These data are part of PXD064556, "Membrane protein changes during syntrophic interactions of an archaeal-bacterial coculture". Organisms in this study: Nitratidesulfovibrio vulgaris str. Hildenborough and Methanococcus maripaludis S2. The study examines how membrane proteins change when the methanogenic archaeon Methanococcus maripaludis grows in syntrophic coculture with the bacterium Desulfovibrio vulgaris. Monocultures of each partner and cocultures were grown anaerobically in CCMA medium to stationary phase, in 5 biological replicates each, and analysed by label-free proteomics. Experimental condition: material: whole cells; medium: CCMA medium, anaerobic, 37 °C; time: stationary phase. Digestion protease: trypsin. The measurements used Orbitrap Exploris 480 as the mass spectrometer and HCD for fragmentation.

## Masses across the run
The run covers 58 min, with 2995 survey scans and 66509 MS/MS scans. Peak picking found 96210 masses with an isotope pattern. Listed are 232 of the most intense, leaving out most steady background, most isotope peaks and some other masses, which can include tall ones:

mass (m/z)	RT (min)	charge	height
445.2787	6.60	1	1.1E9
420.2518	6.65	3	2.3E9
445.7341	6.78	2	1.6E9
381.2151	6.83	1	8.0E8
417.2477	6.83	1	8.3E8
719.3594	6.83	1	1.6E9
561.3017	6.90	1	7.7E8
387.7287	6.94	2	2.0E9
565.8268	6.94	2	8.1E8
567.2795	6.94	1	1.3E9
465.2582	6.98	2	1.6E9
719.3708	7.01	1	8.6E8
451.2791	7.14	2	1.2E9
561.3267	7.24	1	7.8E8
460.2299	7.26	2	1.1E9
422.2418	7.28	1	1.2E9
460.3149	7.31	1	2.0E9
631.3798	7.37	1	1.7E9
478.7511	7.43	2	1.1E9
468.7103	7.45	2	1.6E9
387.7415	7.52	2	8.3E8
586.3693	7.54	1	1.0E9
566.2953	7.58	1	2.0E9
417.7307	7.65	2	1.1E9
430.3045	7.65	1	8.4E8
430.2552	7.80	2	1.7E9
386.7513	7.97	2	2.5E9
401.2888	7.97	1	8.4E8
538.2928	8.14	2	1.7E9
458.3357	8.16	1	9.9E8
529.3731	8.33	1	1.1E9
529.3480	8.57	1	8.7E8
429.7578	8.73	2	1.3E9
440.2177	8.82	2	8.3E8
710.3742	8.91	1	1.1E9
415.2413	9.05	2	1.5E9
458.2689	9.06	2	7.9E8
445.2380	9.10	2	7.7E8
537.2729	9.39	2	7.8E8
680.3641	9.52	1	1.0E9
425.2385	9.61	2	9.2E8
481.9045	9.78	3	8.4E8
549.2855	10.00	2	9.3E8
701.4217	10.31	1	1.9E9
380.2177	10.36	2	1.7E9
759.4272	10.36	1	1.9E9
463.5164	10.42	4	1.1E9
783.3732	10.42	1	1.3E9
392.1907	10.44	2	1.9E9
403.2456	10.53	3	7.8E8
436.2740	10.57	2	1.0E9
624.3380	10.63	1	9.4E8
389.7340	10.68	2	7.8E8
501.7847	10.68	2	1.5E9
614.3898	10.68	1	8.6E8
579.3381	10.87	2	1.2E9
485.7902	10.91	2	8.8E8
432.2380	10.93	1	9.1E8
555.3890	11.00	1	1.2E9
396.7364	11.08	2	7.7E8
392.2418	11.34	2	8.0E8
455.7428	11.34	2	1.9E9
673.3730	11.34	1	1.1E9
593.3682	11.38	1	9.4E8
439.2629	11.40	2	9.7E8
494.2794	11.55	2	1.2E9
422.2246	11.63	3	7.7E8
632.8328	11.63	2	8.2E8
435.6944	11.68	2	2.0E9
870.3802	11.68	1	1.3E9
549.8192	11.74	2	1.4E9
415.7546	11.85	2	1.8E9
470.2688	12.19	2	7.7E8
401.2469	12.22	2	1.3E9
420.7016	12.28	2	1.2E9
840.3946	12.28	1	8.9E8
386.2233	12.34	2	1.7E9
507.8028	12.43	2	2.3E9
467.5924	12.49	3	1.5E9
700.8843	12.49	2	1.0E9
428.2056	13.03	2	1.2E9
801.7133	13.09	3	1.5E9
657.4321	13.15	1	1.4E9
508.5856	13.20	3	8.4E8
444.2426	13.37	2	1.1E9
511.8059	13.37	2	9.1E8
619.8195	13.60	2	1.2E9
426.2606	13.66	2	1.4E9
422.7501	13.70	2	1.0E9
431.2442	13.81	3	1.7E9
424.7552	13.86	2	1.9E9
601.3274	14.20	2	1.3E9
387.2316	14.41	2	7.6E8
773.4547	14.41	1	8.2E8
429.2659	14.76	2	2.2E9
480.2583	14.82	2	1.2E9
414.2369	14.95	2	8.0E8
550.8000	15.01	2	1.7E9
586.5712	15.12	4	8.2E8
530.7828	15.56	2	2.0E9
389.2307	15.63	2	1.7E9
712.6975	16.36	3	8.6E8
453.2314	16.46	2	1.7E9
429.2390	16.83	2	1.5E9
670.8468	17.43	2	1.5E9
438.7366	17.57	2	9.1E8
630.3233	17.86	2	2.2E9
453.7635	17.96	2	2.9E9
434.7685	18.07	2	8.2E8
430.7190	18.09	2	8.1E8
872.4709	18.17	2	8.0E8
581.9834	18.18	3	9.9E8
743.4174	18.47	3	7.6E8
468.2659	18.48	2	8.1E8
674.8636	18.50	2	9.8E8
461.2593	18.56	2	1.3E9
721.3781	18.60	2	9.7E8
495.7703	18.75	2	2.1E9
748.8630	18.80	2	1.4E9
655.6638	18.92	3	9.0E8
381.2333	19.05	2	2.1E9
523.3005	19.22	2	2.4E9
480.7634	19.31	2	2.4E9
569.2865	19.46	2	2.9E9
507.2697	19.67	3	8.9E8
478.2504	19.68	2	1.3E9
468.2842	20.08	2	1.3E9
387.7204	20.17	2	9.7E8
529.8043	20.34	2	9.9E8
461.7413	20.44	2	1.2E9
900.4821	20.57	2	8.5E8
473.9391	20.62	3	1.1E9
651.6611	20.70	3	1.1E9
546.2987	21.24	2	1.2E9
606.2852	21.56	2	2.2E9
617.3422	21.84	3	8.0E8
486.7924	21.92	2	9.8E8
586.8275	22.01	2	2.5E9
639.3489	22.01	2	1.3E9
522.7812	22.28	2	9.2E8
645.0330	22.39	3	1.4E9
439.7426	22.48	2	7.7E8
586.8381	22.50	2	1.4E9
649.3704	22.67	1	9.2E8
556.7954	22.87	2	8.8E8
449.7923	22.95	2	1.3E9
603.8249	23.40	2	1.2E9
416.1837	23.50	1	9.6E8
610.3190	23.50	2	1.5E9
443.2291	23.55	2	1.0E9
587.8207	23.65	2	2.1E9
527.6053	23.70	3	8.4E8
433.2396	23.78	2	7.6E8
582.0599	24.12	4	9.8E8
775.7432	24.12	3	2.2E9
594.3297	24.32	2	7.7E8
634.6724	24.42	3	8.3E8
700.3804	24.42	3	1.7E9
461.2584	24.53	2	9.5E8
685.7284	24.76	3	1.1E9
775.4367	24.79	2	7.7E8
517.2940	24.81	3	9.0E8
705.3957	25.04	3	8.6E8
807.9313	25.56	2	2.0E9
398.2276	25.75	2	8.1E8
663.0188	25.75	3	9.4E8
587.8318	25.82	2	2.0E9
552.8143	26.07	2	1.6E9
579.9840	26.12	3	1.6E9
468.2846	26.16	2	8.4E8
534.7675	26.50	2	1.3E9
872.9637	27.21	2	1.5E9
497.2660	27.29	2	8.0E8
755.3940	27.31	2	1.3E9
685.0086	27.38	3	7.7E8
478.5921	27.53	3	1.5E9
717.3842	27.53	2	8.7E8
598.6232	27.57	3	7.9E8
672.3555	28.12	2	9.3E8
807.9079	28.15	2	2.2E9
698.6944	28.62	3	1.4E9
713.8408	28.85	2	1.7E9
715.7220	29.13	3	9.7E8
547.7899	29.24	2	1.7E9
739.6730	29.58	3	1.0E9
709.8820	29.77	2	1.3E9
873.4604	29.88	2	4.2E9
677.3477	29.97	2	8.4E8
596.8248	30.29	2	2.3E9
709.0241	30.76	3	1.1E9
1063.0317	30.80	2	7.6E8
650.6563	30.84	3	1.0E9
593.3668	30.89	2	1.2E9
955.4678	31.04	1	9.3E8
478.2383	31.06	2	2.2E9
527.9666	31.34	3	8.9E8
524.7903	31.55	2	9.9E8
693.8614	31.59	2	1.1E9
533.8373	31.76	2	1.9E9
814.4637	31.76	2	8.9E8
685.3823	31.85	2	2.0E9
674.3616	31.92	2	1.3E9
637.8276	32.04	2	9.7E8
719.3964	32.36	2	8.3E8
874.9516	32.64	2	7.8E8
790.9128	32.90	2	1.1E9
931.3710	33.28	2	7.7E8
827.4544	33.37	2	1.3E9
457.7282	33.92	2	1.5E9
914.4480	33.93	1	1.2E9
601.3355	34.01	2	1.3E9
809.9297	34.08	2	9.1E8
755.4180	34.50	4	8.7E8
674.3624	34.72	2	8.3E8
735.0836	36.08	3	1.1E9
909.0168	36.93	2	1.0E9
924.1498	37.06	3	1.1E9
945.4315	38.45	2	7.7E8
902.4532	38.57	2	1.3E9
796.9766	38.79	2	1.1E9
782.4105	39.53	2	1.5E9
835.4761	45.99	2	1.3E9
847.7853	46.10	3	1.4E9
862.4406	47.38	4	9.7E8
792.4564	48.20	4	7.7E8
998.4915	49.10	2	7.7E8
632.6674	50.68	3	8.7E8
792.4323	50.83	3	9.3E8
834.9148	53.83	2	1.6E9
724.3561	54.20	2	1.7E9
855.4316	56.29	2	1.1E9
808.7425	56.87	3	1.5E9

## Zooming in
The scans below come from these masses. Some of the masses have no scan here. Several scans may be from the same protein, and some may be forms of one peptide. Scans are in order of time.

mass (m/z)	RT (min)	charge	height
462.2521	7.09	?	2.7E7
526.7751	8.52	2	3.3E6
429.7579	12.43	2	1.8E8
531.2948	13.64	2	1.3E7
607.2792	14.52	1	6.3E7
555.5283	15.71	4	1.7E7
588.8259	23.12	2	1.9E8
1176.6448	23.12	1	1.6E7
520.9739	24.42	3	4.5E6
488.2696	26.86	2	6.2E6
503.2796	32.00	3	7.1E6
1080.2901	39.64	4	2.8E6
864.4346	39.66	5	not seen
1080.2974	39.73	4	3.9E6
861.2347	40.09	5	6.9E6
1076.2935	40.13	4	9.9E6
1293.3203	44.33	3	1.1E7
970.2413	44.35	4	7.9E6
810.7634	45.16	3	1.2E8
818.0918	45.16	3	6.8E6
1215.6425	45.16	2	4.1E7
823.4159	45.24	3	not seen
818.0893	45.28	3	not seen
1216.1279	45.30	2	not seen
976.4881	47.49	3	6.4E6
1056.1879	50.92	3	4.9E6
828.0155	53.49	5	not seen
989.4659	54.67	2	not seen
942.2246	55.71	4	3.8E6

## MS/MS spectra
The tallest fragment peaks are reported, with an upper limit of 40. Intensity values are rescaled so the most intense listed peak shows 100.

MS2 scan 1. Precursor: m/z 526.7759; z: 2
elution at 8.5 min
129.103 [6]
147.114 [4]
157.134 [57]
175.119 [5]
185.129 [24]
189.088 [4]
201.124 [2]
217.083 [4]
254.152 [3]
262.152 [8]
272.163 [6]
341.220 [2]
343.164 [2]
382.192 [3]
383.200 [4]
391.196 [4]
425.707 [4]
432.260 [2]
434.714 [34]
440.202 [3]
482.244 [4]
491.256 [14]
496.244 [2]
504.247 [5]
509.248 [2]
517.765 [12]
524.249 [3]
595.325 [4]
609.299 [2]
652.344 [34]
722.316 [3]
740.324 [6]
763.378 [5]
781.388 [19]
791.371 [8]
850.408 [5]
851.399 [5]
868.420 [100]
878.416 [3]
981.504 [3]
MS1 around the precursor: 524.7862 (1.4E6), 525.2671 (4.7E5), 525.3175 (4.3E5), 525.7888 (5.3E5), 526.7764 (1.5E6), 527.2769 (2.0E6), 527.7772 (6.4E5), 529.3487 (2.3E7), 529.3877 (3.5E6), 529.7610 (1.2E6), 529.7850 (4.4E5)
Potential peptides:
1. ALSEGYREK | very high, 99%
Ion assignments: 129.103 (y1-H2O), 147.114 (y1), 157.134 (a2), 185.129 (b2), 189.088 (int(SE-CO)), 201.124 (int(LS)), 217.083 (int(SE)), 254.152 (b3-H2O), 272.163 (b3), 382.192 (y6-H2O++), 391.196 (y6++), 425.707 (y7-H2O++), 432.260 (y3), 434.714 (y7++), 491.256 (y8++), 517.765 (precursor-H2O++), 595.325 (y4), 652.344 (y5), 763.378 (y6-H2O), 781.388 (y6), 850.408 (y7-H2O), 851.399 (y7-NH3), 868.420 (y7), 981.504 (y8)

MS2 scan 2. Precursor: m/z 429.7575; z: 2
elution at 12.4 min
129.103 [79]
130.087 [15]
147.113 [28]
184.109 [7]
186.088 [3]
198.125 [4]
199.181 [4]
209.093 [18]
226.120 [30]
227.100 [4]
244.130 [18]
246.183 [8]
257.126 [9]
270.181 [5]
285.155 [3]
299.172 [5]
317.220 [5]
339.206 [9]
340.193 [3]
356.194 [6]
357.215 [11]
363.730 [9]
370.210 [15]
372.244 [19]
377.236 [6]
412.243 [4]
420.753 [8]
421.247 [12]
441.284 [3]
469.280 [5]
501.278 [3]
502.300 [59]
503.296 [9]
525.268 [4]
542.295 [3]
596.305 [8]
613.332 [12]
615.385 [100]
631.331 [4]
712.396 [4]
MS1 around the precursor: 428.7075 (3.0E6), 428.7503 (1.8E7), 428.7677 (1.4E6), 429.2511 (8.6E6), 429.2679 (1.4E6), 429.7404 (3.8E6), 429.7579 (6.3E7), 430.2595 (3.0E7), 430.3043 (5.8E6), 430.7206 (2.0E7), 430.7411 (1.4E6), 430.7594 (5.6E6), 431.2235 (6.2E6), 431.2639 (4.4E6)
Potential peptides: unknown

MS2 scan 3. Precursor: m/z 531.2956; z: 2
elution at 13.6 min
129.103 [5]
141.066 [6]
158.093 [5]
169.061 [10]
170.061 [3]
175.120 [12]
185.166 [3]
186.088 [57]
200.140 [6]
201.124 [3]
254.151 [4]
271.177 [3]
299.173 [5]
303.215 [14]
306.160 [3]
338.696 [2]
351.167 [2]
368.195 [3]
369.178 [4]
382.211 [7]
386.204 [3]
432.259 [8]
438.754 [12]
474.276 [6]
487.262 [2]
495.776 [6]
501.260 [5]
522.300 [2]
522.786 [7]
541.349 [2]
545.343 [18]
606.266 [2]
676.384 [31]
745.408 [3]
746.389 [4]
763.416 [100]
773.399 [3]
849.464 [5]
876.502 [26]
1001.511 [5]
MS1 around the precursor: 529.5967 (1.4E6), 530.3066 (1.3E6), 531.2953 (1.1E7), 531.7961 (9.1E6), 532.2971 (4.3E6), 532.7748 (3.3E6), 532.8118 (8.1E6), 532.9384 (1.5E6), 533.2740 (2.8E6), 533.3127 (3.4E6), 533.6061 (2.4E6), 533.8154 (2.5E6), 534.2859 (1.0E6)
Potential peptides:
1. ANISMIEKR | very high, 99%
Ion assignments: 158.093 (a2), 169.061 (b2-NH3), 175.120 (y1), 186.088 (b2), 201.124 (int(IS)), 271.177 (a3), 299.173 (b3), 303.215 (y2), 338.696 (y5++), 368.195 (b4-H2O), 369.178 (b4-NH3), 382.211 (y6++), 386.204 (b4), 432.259 (y3), 438.754 (y7++), 487.262 (y8-NH3++), 495.776 (y8++), 522.786 (precursor-NH3++), 545.343 (y4), 676.384 (y5), 745.408 (y6-H2O), 746.389 (y6-NH3), 763.416 (y6), 876.502 (y7)

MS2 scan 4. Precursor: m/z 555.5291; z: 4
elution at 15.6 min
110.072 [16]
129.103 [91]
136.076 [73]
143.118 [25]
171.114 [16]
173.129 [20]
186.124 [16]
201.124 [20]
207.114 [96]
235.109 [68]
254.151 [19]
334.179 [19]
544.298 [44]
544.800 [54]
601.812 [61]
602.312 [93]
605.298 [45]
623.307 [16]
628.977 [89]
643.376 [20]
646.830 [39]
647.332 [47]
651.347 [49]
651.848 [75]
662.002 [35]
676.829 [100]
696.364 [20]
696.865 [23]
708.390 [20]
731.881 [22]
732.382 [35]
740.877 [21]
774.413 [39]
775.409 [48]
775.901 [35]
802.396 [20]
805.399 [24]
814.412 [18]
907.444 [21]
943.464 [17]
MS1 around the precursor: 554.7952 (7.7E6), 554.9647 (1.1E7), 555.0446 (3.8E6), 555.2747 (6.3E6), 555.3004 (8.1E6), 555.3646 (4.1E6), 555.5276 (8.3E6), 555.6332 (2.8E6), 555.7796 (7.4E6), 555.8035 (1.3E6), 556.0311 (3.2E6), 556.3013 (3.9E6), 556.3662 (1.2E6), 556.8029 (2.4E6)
Potential peptides: not identified

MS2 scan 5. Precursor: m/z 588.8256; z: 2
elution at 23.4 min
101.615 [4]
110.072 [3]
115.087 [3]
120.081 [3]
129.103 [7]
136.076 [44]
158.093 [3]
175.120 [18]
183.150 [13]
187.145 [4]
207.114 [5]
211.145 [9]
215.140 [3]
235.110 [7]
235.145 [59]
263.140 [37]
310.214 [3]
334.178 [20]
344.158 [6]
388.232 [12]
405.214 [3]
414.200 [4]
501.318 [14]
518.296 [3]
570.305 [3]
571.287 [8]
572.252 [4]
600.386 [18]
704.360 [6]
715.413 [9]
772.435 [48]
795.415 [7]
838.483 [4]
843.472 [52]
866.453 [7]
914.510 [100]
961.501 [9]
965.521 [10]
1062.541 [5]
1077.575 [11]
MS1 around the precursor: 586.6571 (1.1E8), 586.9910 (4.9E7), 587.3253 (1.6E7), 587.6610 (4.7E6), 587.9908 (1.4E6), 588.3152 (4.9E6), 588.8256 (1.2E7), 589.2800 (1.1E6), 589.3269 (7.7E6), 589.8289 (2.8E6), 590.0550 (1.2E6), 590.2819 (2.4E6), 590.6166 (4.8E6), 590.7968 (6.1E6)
Potential peptides:
1. VYAAGDVIGGVR | very high, 99%
Ion assignments: 136.076 (immonium Y), 158.093 (y1-NH3), 175.120 (y1), 207.114 (int(YA-CO)), 235.110 (int(YA)), 235.145 (a2), 263.140 (b2), 334.178 (b3), 388.232 (y4), 405.214 (b4), 501.318 (y5), 600.386 (y6), 715.413 (y7), 772.435 (y8), 843.472 (y9), 914.510 (y10), 1077.575 (y11)

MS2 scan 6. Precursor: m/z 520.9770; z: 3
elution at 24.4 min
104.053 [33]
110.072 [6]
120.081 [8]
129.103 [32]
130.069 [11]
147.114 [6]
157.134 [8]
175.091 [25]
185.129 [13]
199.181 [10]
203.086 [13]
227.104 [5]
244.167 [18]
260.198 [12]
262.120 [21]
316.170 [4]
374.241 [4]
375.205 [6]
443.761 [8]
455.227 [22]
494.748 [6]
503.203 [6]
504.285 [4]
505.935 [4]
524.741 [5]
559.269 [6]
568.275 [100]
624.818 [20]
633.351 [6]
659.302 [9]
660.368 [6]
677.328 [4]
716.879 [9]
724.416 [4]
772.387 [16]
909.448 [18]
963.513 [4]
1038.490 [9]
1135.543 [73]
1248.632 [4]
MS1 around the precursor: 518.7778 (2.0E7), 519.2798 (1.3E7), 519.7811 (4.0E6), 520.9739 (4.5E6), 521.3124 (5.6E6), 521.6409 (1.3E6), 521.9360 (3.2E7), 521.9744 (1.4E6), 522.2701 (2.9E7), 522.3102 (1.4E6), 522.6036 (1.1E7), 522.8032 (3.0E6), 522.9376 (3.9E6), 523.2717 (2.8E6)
Potential peptides:
1. IKIDKGTDVFSIPK | high, 90%
Ion assignments: 120.081 (immonium F), 129.103 (y1-H2O), 147.114 (y1), 244.167 (y2), 660.368 (y12++), 724.416 (y13++), 963.513 (y9)
Likely co-fragmented peptide: MAIIPEHLRPEEE, charge 3, m/z 521.94; its peaks: 203.086 (b2), 316.170 (b3), 503.203 (y4), 659.302 (y5), 772.387 (y6), 909.448 (y7), 1038.490 (y8), 1135.543 (y9), 1248.632 (y10)

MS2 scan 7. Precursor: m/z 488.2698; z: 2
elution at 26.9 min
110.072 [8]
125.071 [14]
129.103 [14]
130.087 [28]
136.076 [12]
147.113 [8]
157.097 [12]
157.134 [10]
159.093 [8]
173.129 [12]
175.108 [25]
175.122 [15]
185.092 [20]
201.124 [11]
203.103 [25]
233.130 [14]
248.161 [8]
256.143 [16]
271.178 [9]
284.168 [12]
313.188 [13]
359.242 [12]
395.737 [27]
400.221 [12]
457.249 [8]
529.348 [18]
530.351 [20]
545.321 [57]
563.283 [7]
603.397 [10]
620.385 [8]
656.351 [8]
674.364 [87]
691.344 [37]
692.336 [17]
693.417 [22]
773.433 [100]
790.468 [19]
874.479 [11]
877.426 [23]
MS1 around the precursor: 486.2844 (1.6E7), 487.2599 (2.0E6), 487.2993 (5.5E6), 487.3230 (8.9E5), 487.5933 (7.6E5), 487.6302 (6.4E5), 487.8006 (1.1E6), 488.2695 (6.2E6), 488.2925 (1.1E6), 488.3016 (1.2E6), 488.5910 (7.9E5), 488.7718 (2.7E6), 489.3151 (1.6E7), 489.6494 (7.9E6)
Potential peptides:
1. TTVEWALR | very high, 99%
Ion assignments: 159.093 (immonium W), 173.129 (int(TV-CO)), 175.108 (a2), 175.122 (y1), 185.092 (b2-H2O), 201.124 (int(TV)), 203.103 (b2), 271.178 (y2-NH3), 359.242 (y3), 545.321 (y4), 656.351 (y5-H2O), 674.364 (y5), 773.433 (y6), 874.479 (y7)

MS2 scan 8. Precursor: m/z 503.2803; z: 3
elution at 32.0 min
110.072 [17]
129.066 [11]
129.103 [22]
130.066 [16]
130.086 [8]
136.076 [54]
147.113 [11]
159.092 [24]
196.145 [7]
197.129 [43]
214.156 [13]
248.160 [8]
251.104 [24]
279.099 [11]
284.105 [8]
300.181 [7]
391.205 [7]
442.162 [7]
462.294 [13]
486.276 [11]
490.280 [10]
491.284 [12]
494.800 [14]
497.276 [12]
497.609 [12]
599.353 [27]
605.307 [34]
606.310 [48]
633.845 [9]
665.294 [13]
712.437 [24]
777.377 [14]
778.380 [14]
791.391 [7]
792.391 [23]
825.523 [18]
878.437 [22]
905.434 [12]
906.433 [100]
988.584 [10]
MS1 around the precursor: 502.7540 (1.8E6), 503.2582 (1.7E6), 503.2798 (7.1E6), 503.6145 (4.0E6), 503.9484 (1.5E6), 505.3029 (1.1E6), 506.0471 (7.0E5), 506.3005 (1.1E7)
Potential peptides:
1. QIDYYLLHTLTK | very high, 99%
Ion assignments: 110.072 (immonium H), 129.103 (y1-H2O), 130.086 (y1-NH3), 136.076 (immonium Y), 147.113 (y1), 214.156 (a2), 248.160 (y2), 300.181 (y5++), 442.162 (int(DYY)), 462.294 (y4), 494.800 (y8++), 497.276 (precursor-H2O+++), 497.609 (precursor-NH3+++), 599.353 (y5), 633.845 (y10++), 665.294 (b5-H2O), 712.437 (y6), 778.380 (b6-H2O), 825.523 (y7), 988.584 (y8)

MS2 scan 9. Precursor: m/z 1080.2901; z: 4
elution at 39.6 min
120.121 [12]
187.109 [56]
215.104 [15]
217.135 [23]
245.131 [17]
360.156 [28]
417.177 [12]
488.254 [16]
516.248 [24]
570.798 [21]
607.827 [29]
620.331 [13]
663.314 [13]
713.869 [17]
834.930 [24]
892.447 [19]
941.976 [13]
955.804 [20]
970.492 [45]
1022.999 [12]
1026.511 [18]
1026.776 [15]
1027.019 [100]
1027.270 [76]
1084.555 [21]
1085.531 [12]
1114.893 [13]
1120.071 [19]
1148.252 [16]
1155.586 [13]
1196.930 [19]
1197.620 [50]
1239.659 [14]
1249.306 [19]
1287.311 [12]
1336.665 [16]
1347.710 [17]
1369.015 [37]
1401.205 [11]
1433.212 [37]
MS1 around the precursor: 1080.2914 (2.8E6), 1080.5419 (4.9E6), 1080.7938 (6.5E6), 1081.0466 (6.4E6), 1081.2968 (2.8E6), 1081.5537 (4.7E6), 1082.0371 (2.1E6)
Potential peptides:
1. DVPFDGVFVAIGHVPNSEQAADLGVDLEPDGSIKVDRHM[+15.9949]R | high, 90%
Ion assignments: 187.109 (a2), 215.104 (b2), 217.135 (int(PF-CO)), 245.131 (int(PF)), 360.156 (int(PFD)), 417.177 (int(PFDG)), 516.248 (int(PFDGV)), 570.798 (y9-NH3++), 607.827 (y10++), 663.314 (int(PFDGVF)), 713.869 (y12++), 834.930 (y14++), 892.447 (y15++), 941.976 (y16++), 955.804 (y26+++), 970.492 (y17++), 1027.019 (y18++), 1084.555 (y19++), 1114.893 (y31+++), 1120.071 (y20++), 1155.586 (y21++), 1196.930 (b35+++), 1197.620 (y10-NH3), 1287.311 (b37+++), 1336.665 (b13-H2O), 1401.205 (y26-CH4SO++), 1433.212 (y26++)

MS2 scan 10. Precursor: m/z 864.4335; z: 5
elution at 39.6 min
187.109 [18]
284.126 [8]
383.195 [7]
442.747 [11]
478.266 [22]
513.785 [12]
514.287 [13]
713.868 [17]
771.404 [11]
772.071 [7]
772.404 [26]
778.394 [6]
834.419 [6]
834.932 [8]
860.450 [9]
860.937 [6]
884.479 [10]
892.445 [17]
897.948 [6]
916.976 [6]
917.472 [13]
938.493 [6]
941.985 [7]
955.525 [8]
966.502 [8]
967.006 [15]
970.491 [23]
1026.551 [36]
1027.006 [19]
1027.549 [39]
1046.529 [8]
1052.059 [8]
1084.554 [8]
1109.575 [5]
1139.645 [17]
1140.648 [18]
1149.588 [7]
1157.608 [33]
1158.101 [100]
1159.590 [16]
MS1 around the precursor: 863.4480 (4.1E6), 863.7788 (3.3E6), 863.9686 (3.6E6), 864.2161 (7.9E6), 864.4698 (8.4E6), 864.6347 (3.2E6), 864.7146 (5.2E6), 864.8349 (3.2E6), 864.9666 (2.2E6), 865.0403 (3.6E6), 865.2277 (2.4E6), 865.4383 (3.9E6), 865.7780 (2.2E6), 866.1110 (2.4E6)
Same neutral mass as scan 9, at another charge and at about the same time. The peaks in common include scan 9's y12++, y14++, y15++, y16++, y17++ and y19++.
Potential peptides:
1. DVPFDGVFVAIGHVPNSEQAADLGVDLEPDGSIKVDRHM[+15.9949]R | low, 60%
Ion assignments: 187.109 (a2), 713.868 (y12++), 778.394 (y13++), 834.932 (y14++), 860.450 (y15-CH4SO++), 892.445 (y15++), 938.493 (y17-CH4SO++), 941.985 (y16++), 970.491 (y17++), 1084.554 (y19++), 1157.608 (y9)

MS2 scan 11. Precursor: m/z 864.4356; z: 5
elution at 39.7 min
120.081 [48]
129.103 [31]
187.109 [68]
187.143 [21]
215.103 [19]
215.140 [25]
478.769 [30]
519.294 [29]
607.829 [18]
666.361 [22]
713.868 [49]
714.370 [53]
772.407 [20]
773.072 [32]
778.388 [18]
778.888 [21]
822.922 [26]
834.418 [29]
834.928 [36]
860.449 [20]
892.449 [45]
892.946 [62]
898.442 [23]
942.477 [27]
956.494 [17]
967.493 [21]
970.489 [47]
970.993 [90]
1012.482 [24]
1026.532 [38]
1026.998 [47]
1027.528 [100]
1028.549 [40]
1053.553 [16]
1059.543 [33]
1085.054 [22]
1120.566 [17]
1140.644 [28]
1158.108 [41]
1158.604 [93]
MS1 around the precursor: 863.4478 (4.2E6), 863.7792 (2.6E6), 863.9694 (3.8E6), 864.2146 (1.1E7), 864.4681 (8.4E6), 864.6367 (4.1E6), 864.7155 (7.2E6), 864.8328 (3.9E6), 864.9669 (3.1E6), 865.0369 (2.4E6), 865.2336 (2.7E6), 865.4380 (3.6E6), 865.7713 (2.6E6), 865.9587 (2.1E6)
The same neutral mass as scan 9, at another charge and at about the same time. Recurring here: scan 9's b2, y10++, y12++, y14++, y15++ and y17++.
Potential peptides:
1. DVPFDGVFVAIGHVPNSEQAADLGVDLEPDGSIKVDRHM[+15.9949]R | low, 60%
Ion assignments: 120.081 (immonium F), 187.109 (a2), 215.103 (b2), 607.829 (y10++), 713.868 (y12++), 714.370 (y12++ iso1), 778.388 (y13++), 778.888 (y13++ iso1), 834.928 (y14++), 860.449 (y15-CH4SO++), 892.449 (y15++), 892.946 (y15++ iso1), 970.489 (y17++), 970.993 (y17++ iso1)

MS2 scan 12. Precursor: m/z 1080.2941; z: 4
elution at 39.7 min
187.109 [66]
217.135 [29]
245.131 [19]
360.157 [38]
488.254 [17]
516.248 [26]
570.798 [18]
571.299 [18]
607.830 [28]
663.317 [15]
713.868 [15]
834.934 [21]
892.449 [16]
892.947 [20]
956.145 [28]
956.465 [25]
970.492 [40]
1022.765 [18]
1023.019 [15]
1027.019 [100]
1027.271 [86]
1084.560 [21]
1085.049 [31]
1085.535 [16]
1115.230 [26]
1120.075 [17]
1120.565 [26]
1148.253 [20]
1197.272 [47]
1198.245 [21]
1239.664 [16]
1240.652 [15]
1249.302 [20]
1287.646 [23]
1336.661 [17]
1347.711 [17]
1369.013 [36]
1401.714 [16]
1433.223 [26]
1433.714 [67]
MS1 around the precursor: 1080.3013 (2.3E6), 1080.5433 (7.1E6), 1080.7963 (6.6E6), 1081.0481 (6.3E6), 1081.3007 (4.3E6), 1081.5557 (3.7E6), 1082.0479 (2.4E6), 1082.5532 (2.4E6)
The same precursor as scan 9 and at about the same time. Recurring here: that scan's y10++, y12++, y14++, y15++, y17++, y19++, y20++ and y26++.
Potential peptides:
1. DVPFDGVFVAIGHVPNSEQAADLGVDLEPDGSIKVDRHM[+15.9949]R | low, 60%
Ion assignments: 187.109 (a2), 360.157 (int(PFD)), 516.248 (int(PFDGV)), 570.798 (y9-NH3++), 571.299 (y9-NH3++ iso1), 607.830 (y10++), 663.317 (int(PFDGVF)), 713.868 (y12++), 834.934 (y14++), 892.449 (y15++), 892.947 (y15++ iso1), 970.492 (y17++), 1084.560 (y19++), 1120.075 (y20++), 1336.661 (b13-H2O), 1401.714 (y39+++), 1433.223 (y26++), 1433.714 (y26++ iso1)

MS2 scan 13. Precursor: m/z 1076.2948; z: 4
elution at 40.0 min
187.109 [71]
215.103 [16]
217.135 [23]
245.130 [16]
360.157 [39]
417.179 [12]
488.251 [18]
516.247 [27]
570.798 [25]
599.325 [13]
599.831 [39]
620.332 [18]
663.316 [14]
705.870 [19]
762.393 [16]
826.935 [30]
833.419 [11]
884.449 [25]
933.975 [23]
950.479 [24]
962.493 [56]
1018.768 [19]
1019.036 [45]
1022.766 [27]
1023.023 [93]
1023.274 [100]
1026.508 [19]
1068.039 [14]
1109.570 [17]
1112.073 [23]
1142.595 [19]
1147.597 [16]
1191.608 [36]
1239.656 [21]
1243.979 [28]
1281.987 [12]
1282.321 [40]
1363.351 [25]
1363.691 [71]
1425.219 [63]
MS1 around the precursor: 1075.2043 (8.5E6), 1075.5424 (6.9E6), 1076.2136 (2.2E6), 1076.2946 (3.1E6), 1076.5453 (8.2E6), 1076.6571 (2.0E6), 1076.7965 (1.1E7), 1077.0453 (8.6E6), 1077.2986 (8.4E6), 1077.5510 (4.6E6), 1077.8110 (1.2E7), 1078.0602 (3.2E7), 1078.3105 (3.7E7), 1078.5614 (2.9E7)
Against scan 9, this peptide measures about 15.98 Da lighter. The peaks in common include scan 9's b2. Moved by the same mass, divided by the ion's charge: that scan's y10++ to 599.831, y12++ to 705.870, y14++ to 826.935, y15++ to 884.449, y16++ to 933.975.
Potential peptides:
1. DVPFDGVFVAIGHVPNSEQAADLGVDLEPDGSIKVDRHMR | high, 90%
Ion assignments: 187.109 (a2), 215.103 (b2), 217.135 (int(PF-CO)), 245.130 (int(PF)), 360.157 (int(PFD)), 417.179 (int(PFDG)), 516.247 (int(PFDGV)), 599.325 (y4), 599.831 (y10++), 663.316 (int(PFDGVF)), 705.870 (y12++), 826.935 (y14++), 884.449 (y15++), 933.975 (y16++), 950.479 (y26+++), 962.493 (y17++), 1019.036 (y18++), 1022.766 (y38++++), 1023.023 (y38++++ iso1), 1023.274 (y38++++ iso2), 1068.039 (y19-NH3++), 1109.570 (y31+++), 1112.073 (y20++), 1142.595 (y32+++), 1147.597 (y21++), 1191.608 (y33+++), 1281.987 (y36+++), 1282.321 (y36+++ iso1), 1363.351 (y38+++), 1363.691 (y38+++ iso1), 1425.219 (y26++)

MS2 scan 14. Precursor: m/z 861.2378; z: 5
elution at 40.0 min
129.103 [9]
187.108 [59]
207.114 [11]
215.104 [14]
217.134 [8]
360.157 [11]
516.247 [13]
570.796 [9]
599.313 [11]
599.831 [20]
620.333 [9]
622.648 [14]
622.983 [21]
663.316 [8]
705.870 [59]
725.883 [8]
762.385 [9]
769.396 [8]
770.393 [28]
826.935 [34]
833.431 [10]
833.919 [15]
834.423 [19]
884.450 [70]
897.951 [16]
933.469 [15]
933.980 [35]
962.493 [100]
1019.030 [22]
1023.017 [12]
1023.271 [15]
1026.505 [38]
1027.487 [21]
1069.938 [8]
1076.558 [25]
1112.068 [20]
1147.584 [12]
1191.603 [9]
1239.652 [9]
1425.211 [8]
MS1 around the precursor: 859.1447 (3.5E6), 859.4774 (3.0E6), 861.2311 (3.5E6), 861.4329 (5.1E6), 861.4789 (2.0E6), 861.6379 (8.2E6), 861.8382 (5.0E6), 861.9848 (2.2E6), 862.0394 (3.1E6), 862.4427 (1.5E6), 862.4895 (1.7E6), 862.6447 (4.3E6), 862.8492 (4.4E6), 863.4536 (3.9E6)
The same neutral mass as scan 13, in a different charge state and at about the same time. Recurring here: that scan's y15++, y16++, y17++, y18++, y20++, y21++, y26++ and y33+++.
Potential peptides:
1. DVPFDGVFVAIGHVPNSEQAADLGVDLEPDGSIKVDRHMR | high, 90%
Ion assignments: 187.108 (a2), 215.104 (b2), 360.157 (int(PFD)), 516.247 (int(PFDGV)), 599.313 (y4), 599.831 (y10++), 622.983 (y16+++), 663.316 (int(PFDGVF)), 705.870 (y12++), 770.393 (y13++), 826.935 (y14++), 884.450 (y15++), 933.980 (y16++), 962.493 (y17++), 1019.030 (y18++), 1076.558 (y19++), 1112.068 (y20++), 1147.584 (y21++), 1191.603 (y33+++), 1425.211 (y26++)

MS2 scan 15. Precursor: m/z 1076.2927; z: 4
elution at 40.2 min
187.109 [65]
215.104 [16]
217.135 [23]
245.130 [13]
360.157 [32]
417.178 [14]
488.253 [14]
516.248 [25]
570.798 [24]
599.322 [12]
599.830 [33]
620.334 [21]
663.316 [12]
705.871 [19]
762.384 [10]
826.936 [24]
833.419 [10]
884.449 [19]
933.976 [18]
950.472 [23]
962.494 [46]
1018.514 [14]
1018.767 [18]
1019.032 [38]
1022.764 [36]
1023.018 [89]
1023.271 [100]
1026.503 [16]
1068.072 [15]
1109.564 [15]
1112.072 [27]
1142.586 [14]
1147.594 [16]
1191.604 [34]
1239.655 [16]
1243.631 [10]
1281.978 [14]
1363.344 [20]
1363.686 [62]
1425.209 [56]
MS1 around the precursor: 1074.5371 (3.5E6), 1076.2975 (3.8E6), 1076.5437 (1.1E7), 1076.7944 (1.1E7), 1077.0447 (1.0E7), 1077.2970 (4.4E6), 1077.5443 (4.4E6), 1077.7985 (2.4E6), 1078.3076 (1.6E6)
The same precursor as scan 13 and at about the same time. The peaks in common include that scan's y26++, y26+++, y31+++, y32+++, y33+++, y36+++, y38+++ and y38++++.
Potential peptides:
1. DVPFDGVFVAIGHVPNSEQAADLGVDLEPDGSIKVDRHMR | high, 90%
Ion assignments: 187.109 (a2), 215.104 (b2), 217.135 (int(PF-CO)), 245.130 (int(PF)), 360.157 (int(PFD)), 417.178 (int(PFDG)), 516.248 (int(PFDGV)), 599.322 (y4), 599.830 (y10++), 663.316 (int(PFDGVF)), 705.871 (y12++), 826.936 (y14++), 884.449 (y15++), 933.976 (y16++), 950.472 (y26+++), 962.494 (y17++), 1019.032 (y18++), 1022.764 (y38++++), 1023.018 (y38++++ iso1), 1023.271 (y38++++ iso2), 1109.564 (y31+++), 1112.072 (y20++), 1142.586 (y32+++), 1147.594 (y21++), 1191.604 (y33+++), 1243.631 (y35+++), 1281.978 (y36+++), 1363.344 (y38+++), 1363.686 (y38+++ iso1), 1425.209 (y26++)

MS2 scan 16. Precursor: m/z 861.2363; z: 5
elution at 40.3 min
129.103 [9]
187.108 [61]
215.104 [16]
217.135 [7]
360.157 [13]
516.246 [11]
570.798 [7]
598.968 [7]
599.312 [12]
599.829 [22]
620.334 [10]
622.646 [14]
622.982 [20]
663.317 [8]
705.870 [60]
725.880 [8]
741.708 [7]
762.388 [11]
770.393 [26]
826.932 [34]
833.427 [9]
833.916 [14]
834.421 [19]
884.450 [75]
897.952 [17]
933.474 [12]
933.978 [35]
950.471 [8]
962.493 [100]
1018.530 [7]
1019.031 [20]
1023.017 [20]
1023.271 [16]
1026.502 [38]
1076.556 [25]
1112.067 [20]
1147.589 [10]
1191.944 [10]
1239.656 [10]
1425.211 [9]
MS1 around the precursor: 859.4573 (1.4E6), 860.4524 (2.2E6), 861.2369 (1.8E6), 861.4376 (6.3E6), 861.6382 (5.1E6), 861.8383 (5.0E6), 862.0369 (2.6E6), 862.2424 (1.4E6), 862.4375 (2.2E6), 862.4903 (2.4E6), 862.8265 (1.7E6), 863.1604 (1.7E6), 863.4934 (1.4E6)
Same neutral mass as scan 15, at another charge and at about the same time. The peaks in common include scan 15's y15++, y16++, y17++, y18++, y20++, y21++, y26++ and y26+++.
Potential peptides:
1. DVPFDGVFVAIGHVPNSEQAADLGVDLEPDGSIKVDRHMR | high, 90%
Ion assignments: 187.108 (a2), 215.104 (b2), 360.157 (int(PFD)), 516.246 (int(PFDGV)), 599.312 (y4), 599.829 (y10++), 622.982 (y16+++), 663.317 (int(PFDGVF)), 705.870 (y12++), 741.708 (y20+++), 770.393 (y13++), 826.932 (y14++), 884.450 (y15++), 933.978 (y16++), 950.471 (y26+++), 962.493 (y17++), 1019.031 (y18++), 1076.556 (y19++), 1112.067 (y20++), 1147.589 (y21++), 1425.211 (y26++)

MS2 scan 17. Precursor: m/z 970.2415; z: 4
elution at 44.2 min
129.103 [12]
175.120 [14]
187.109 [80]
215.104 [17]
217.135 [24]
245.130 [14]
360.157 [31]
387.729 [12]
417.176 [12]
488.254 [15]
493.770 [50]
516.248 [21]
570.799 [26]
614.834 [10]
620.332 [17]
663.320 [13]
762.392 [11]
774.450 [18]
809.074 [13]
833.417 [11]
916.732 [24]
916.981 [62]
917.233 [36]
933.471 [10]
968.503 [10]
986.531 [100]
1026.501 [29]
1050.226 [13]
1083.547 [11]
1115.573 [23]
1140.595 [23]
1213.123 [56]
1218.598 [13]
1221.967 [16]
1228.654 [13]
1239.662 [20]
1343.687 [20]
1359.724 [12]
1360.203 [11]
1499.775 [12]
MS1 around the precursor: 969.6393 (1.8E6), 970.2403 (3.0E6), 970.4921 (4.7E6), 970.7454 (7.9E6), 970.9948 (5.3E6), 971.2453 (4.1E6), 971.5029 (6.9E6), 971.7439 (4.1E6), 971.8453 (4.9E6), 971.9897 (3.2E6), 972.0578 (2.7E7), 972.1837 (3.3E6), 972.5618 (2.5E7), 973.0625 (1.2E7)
Compared with scan 15, this peptide measures about 424.20 Da lighter. Shared peaks include scan 15's b2. Shifted by that mass, divided by the ion's charge: that scan's y4 to 175.120 (y1 here), y10++ to 387.729 (y7++ here), y12++ to 493.770 (y9++ here), y14++ to 614.834 (y11++ here), y26+++ to 809.074 (y23+++ here).
Potential peptides:
1. DVPFDGVFVAIGHVPNSEQAADLGVDLEPDGSIKVDR | high, 90%
Ion assignments: 175.120 (y1), 187.109 (a2), 215.104 (b2), 217.135 (int(PF-CO)), 245.130 (int(PF)), 360.157 (int(PFD)), 387.729 (y7++), 417.176 (int(PFDG)), 493.770 (y9++), 516.248 (int(PFDGV)), 614.834 (y11++), 663.320 (int(PFDGVF)), 774.450 (y7), 809.074 (y23+++), 986.531 (y9), 1115.573 (y10), 1218.598 (b24++), 1228.654 (y11), 1343.687 (y12), 1499.775 (y14)

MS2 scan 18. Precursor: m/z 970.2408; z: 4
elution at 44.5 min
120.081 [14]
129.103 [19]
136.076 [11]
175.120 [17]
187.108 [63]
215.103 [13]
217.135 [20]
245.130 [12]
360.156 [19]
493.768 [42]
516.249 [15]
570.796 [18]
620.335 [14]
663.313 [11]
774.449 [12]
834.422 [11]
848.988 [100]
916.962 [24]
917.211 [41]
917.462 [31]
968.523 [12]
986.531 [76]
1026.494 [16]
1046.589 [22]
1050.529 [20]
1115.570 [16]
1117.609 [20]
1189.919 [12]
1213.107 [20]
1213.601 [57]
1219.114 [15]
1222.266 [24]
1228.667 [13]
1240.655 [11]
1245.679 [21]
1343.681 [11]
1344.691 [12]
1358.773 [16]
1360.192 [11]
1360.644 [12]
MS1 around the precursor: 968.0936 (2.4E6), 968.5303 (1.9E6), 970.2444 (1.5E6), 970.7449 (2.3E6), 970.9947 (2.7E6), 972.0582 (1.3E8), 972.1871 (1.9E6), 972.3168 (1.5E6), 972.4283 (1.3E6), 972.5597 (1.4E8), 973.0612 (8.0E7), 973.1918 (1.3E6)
The same precursor as scan 17 and at about the same time. Recurring here: scan 17's b2, y1, y7, y9, y9++, y10, y11 and y12.
Potential peptides:
1. DVPFDGVFVAIGHVPNSEQAADLGVDLEPDGSIKVDR | low, 60%
Ion assignments: 120.081 (immonium F), 175.120 (y1), 187.108 (a2), 215.103 (b2), 360.156 (int(PFD)), 493.768 (y9++), 516.249 (int(PFDGV)), 663.313 (int(PFDGVF)), 774.449 (y7), 968.523 (y9-H2O), 986.531 (y9), 1115.570 (y10), 1213.107 (y23++), 1213.601 (y23++ iso1), 1228.667 (y11), 1343.681 (y12), 1344.691 (y12 iso1)

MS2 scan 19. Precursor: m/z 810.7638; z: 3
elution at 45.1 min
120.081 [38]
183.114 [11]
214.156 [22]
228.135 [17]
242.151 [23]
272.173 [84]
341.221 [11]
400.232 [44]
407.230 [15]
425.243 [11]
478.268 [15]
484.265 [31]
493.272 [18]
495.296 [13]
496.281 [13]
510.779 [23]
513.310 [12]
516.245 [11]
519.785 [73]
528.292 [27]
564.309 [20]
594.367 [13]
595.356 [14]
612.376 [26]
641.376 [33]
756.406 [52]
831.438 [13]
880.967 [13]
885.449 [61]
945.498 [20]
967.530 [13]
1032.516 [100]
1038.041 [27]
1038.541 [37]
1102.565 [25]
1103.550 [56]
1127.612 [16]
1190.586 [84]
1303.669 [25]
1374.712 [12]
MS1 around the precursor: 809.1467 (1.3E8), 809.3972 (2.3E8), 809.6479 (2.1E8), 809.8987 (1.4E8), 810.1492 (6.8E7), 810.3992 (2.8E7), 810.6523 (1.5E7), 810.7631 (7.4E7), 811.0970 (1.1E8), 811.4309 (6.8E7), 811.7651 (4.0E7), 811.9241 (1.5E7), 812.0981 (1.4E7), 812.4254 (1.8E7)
Potential peptides:
1. QIVTAVGSGATAALSAFEDLQQPR | very high, 99%
Ion assignments: 120.081 (immonium F), 214.156 (a2), 228.135 (int(AVG)), 242.151 (b2), 272.173 (y2), 341.221 (b3), 400.232 (y3), 425.243 (b4-NH3), 495.296 (b5-H2O), 496.281 (b5-NH3), 513.310 (b5), 528.292 (y4), 594.367 (b6-H2O), 612.376 (b6), 641.376 (y5), 756.406 (y6), 885.449 (y7), 967.530 (b11-H2O), 1032.516 (y8), 1103.550 (y9), 1127.612 (b13), 1190.586 (y10), 1303.669 (y11), 1374.712 (y12)

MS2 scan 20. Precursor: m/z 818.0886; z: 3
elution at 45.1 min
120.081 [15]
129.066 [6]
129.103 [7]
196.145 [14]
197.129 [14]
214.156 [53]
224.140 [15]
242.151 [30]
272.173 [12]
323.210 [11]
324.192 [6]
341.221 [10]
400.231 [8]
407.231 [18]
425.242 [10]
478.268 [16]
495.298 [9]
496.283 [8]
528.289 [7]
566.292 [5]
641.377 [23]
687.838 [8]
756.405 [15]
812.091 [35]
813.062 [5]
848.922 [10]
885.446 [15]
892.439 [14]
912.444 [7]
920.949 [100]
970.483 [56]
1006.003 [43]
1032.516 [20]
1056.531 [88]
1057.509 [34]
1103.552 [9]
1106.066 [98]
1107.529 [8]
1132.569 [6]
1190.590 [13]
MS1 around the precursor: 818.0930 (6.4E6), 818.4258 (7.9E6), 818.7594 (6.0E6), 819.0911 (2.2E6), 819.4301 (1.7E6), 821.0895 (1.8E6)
Potential peptides: unassigned

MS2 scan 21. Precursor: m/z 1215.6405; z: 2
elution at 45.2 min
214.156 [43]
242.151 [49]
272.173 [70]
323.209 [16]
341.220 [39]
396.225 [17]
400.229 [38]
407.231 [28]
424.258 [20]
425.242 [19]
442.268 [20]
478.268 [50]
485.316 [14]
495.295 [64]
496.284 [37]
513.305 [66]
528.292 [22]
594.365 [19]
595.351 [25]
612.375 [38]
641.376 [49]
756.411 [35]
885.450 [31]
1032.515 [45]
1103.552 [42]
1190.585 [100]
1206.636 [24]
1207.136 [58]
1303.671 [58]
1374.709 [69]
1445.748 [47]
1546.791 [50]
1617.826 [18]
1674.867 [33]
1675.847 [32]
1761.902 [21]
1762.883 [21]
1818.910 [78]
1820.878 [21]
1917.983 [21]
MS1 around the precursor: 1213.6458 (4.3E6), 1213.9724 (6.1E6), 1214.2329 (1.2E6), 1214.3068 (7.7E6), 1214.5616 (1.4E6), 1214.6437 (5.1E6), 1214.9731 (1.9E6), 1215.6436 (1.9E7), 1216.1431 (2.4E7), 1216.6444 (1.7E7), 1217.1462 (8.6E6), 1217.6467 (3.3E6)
Same neutral mass as scan 19, in a different charge state and at about the same time. Recurring here: scan 19's y4, y5, y7, y8, y9, y10, y11 and y12.
Potential peptides:
1. QIVTAVGSGATAALSAFEDLQQPR | very high, 99%
Ion assignments: 214.156 (a2), 242.151 (b2), 272.173 (y2), 323.209 (b3-H2O), 341.220 (b3), 400.229 (y3), 424.258 (b4-H2O), 425.242 (b4-NH3), 442.268 (b4), 495.295 (b5-H2O), 496.284 (b5-NH3), 513.305 (b5), 528.292 (y4), 594.365 (b6-H2O), 595.351 (b6-NH3), 612.375 (b6), 641.376 (y5), 885.450 (y7), 1032.515 (y8), 1103.552 (y9), 1190.585 (y10), 1206.636 (precursor-H2O++), 1207.136 (precursor-NH3++), 1303.671 (y11), 1374.709 (y12), 1445.748 (y13), 1546.791 (y14), 1617.826 (y15), 1674.867 (b18), 1761.902 (y17), 1818.910 (y18), 1917.983 (y19)

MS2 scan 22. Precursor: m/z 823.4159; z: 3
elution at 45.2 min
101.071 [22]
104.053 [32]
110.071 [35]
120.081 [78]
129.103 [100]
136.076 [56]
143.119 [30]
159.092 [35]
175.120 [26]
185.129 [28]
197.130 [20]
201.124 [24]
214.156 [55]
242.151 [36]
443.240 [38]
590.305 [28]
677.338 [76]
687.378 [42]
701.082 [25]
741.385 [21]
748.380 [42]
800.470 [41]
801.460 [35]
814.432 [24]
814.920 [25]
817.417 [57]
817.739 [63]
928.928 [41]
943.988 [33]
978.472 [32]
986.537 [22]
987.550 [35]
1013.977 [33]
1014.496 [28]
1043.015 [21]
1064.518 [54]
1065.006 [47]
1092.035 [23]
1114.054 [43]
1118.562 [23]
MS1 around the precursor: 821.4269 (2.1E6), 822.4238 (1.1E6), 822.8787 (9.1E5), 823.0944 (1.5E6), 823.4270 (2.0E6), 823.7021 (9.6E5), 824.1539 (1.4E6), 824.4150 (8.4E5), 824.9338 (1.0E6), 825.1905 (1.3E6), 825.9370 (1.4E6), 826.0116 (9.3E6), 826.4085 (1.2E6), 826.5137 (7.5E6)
Potential peptides: no peptide assigned

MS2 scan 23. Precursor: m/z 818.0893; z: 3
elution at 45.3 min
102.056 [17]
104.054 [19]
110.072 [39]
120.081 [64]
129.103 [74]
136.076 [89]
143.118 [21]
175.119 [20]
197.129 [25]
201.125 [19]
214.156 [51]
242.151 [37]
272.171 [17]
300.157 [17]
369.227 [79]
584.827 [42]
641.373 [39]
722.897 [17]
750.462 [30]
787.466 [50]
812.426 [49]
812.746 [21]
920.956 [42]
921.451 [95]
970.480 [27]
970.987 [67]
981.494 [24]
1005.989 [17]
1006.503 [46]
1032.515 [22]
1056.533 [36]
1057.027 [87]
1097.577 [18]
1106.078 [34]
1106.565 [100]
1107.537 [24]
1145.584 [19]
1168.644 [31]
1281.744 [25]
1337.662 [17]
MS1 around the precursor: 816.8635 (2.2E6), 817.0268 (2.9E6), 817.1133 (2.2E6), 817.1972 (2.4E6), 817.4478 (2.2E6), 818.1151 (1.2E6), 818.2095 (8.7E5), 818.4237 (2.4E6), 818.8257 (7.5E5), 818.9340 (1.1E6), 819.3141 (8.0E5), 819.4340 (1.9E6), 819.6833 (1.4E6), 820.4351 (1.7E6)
Potential peptides:
1. QIVTAVGSGATAALSAFEDLQQPR with a sodium ion in place of a proton (+21.982 Da) (unlocalised) | low, 40%
Ion assignments: 120.081 (immonium F), 175.119 (y1), 214.156 (a2), 242.151 (b2), 272.171 (y2), 641.373 (y5), 812.426 (precursor-NH3+++), 920.956 (y18++), 970.480 (y19++), 1005.989 (y20++), 1056.533 (y21++), 1057.027 (y21++ iso1), 1107.537 (y9-H2O)

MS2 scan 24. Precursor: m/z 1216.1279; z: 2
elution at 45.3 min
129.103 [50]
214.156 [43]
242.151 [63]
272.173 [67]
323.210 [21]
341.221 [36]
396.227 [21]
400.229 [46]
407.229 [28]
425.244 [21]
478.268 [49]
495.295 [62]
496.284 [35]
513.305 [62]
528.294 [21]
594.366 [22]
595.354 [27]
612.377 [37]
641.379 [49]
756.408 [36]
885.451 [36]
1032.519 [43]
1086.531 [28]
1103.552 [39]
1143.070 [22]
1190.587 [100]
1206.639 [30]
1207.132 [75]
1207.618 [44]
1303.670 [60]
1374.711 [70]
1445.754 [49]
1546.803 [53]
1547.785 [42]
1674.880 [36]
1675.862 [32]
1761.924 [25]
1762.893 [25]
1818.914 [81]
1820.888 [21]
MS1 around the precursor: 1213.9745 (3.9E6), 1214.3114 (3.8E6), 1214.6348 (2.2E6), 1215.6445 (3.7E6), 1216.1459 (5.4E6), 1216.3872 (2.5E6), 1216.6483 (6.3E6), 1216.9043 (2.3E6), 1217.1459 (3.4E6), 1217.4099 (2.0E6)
Potential peptides:
1. QIVTAVGSGATAALSAFEDLQQPR as its M+1 isotope | high, 90%
Ion assignments: 214.156 (a2), 242.151 (b2), 272.173 (y2), 323.210 (b3-H2O), 341.221 (b3), 400.229 (y3), 425.244 (b4-NH3), 495.295 (b5-H2O), 496.284 (b5-NH3), 513.305 (b5), 528.294 (y4), 594.366 (b6-H2O), 595.354 (b6-NH3), 612.377 (b6), 641.379 (y5), 756.408 (y6), 885.451 (y7), 1032.519 (y8), 1086.531 (y9-NH3), 1103.552 (y9), 1190.587 (y10), 1206.639 (precursor-H2O++), 1207.132 (precursor-NH3++), 1303.670 (y11), 1374.711 (y12), 1445.754 (y13), 1546.803 (y14), 1674.880 (b18), 1818.914 (y18)

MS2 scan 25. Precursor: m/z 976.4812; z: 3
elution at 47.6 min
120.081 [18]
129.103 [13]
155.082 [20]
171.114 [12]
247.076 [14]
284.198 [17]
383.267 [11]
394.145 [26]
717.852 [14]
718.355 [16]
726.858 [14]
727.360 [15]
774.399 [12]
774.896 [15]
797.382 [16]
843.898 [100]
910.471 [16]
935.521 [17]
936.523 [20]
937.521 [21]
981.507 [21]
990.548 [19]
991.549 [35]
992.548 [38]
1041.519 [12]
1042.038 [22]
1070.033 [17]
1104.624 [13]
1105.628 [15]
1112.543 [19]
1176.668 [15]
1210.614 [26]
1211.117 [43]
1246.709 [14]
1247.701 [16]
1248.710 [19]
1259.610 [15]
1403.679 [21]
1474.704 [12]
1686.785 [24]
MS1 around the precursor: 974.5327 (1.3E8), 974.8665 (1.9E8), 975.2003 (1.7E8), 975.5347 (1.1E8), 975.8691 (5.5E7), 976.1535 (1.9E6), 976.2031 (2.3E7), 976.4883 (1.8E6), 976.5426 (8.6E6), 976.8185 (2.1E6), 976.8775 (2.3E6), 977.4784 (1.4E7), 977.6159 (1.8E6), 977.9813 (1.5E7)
Potential peptides: unknown
A peptide near this m/z would explain some peaks: GPLPDAGSFMALYETATGR, charge 2, m/z 977.47; its peaks: 155.082 (b2), 797.382 (y7), 1112.543 (y10), 1259.610 (y11), 1474.704 (y14), 1686.785 (y16)

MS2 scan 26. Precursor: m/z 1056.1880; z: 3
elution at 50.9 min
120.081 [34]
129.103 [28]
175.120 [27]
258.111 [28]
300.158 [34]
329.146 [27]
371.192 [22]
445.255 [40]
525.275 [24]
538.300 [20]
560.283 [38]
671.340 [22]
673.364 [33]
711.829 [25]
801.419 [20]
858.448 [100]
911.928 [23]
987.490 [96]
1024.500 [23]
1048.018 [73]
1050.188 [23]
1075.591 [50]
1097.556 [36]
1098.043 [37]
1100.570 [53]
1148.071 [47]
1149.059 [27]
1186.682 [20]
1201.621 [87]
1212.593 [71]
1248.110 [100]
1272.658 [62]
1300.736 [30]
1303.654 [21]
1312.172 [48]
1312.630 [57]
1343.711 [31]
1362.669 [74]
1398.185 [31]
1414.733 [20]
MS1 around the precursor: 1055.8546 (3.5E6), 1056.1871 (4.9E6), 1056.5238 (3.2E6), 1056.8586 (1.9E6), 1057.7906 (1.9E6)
Potential peptides: no peptide assigned

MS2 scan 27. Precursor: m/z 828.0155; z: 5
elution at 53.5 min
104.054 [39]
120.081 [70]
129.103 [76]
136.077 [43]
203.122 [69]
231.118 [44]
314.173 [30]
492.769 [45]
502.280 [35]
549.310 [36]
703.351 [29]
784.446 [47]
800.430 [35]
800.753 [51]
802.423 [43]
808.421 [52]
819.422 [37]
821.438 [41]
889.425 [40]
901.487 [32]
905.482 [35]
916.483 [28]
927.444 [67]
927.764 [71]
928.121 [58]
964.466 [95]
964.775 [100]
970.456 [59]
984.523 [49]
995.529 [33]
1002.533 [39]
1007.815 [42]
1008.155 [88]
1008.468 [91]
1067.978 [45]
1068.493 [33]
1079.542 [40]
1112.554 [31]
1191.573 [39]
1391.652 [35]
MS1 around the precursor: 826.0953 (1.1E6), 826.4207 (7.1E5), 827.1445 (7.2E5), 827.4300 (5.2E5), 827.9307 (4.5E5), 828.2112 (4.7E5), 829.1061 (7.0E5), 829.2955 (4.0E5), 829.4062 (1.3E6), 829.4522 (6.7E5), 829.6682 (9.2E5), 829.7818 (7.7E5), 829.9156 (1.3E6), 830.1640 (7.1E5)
Potential peptides:
1. MVVEPFVVTILQNGDIFVHDYEESEENEKMPKKEI | high, 90%
Ion assignments: 104.054 (immonium M), 120.081 (immonium F), 136.077 (immonium Y), 203.122 (a2), 231.118 (b2), 703.351 (b6), 802.423 (b7), 889.425 (y22+++), 901.487 (b8), 927.444 (y23+++), 984.523 (b9-H2O), 1002.533 (b9), 1007.815 (y25+++), 1008.155 (y25+++ iso1), 1067.978 (y17++)

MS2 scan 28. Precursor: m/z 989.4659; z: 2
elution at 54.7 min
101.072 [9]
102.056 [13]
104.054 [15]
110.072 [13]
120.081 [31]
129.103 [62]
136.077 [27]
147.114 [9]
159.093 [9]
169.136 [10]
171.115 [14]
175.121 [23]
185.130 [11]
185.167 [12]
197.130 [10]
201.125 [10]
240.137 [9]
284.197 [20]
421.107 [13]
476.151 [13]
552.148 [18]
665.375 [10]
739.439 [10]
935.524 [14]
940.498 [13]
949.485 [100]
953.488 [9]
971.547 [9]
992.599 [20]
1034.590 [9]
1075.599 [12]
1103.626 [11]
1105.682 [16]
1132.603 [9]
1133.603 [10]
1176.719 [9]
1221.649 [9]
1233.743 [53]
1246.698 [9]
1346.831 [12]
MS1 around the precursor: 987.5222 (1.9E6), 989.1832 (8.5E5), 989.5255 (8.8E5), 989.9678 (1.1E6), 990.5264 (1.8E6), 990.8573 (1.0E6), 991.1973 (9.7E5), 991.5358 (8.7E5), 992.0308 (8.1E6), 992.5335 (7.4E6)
Potential peptides: none found

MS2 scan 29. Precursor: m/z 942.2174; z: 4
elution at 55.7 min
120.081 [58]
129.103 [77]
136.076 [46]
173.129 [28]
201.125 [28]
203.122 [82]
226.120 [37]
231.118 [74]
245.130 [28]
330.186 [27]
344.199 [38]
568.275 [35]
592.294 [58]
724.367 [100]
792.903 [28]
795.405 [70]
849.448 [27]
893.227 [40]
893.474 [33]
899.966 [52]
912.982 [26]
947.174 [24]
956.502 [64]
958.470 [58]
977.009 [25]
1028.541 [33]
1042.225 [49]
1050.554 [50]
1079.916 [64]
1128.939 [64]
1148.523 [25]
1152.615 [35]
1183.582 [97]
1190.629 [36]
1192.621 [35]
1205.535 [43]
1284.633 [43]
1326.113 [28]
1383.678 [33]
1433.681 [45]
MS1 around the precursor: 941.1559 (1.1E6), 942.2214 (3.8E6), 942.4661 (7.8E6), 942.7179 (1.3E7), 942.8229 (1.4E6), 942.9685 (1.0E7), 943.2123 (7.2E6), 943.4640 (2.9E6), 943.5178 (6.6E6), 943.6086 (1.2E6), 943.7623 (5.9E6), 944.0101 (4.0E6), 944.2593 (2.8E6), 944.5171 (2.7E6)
Potential peptides:
1. MVVEPFVVTILQNGDIFVHDYEESEENEKMPK | low, 60%
Ion assignments: 120.081 (immonium F), 129.103 (y1-H2O), 136.076 (immonium Y), 203.122 (a2), 231.118 (b2), 330.186 (b3), 344.199 (int(PFV)), 1148.523 (y19++), 1205.535 (y20++), 1326.113 (y22++)

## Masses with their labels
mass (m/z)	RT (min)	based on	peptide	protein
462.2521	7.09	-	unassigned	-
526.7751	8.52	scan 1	ALSEGYREK	4Fe-4S ferredoxin-type domain-containing protein (Q6LZ21)
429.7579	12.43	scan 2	unassigned	-
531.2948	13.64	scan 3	ANISMIEKR	MMP0086
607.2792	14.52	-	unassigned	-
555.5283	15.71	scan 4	unassigned	-
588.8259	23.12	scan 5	VYAAGDVIGGVR	AhpF family protein/thioredoxin reductase (Q72FD1)
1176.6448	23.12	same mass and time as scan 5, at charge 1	VYAAGDVIGGVR	AhpF family protein/thioredoxin reductase (Q72FD1)
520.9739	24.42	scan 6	IKIDKGTDVFSIPK	MMP0086
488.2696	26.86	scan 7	TTVEWALR	4Fe-4S ferredoxin-type domain-containing protein (Q6LZ21)
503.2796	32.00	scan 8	QIDYYLLHTLTK	4Fe-4S ferredoxin-type domain-containing protein (Q6LZ21)
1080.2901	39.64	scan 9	DVPFDGVFVAIGHVPNSEQAADLGVDLEPDGSIKVDRHM[+15.9949]R	AhpF family protein/thioredoxin reductase (Q72FD1)
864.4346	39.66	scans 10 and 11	DVPFDGVFVAIGHVPNSEQAADLGVDLEPDGSIKVDRHM[+15.9949]R (uncertain)	AhpF family protein/thioredoxin reductase (Q72FD1), if the peptide is right
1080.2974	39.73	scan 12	DVPFDGVFVAIGHVPNSEQAADLGVDLEPDGSIKVDRHM[+15.9949]R (uncertain)	AhpF family protein/thioredoxin reductase (Q72FD1), if the peptide is right
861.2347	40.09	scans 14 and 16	DVPFDGVFVAIGHVPNSEQAADLGVDLEPDGSIKVDRHMR	AhpF family protein/thioredoxin reductase (Q72FD1)
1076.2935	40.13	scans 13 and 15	DVPFDGVFVAIGHVPNSEQAADLGVDLEPDGSIKVDRHMR	AhpF family protein/thioredoxin reductase (Q72FD1)
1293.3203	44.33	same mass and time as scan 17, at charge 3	DVPFDGVFVAIGHVPNSEQAADLGVDLEPDGSIKVDR	AhpF family protein/thioredoxin reductase (Q72FD1)
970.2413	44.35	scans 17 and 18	DVPFDGVFVAIGHVPNSEQAADLGVDLEPDGSIKVDR	AhpF family protein/thioredoxin reductase (Q72FD1)
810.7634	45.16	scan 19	QIVTAVGSGATAALSAFEDLQQPR	AhpF family protein/thioredoxin reductase (Q72FD1)
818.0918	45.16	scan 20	unassigned	-
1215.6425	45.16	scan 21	QIVTAVGSGATAALSAFEDLQQPR	AhpF family protein/thioredoxin reductase (Q72FD1)
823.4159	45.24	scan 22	unassigned	-
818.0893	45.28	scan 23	QIVTAVGSGATAALSAFEDLQQPR plus a sodium ion in place of a proton (+21.982 Da), site not determined (only a guess)	AhpF family protein/thioredoxin reductase (Q72FD1), if the peptide is right
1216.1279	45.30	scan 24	QIVTAVGSGATAALSAFEDLQQPR as its M+1 isotope	AhpF family protein/thioredoxin reductase (Q72FD1)
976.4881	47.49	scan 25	unassigned	-
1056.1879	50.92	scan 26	unassigned	-
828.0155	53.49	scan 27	MVVEPFVVTILQNGDIFVHDYEESEENEKMPKKEI	MMP0086
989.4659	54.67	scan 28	unassigned	-
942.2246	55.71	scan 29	MVVEPFVVTILQNGDIFVHDYEESEENEKMPK (uncertain)	MMP0086, if the peptide is right

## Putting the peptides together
- Scans 1, 7 and 8: 3 peptides of 4Fe-4S ferredoxin-type domain-containing protein (MMP0808, Q6LZ21, Methanococcus maripaludis). These scans cover residues 69-77, 110-121 and 230-237 of its 397 residues.
- Scans 3, 6 and 27: 3 peptides of Putative transcriptional regulatory protein MMP0086 (MMP0086, Q6M132, Methanococcus maripaludis). These scans cover residues 34-42, 66-79 and 115-149 of its 149 residues. Scan 29 may belong here too.
- Scans 5, 9, 13, 14, 15, 16, 17, 19, 21 and 24: 4 peptides of AhpF family protein/thioredoxin reductase (DVU_0283, Q72FD1, Nitratidesulfovibrio vulgaris). These scans cover residues 574-613 and 619-654 of its 661 residues. Scans 10, 11, 12, 18 and 23 may belong here too.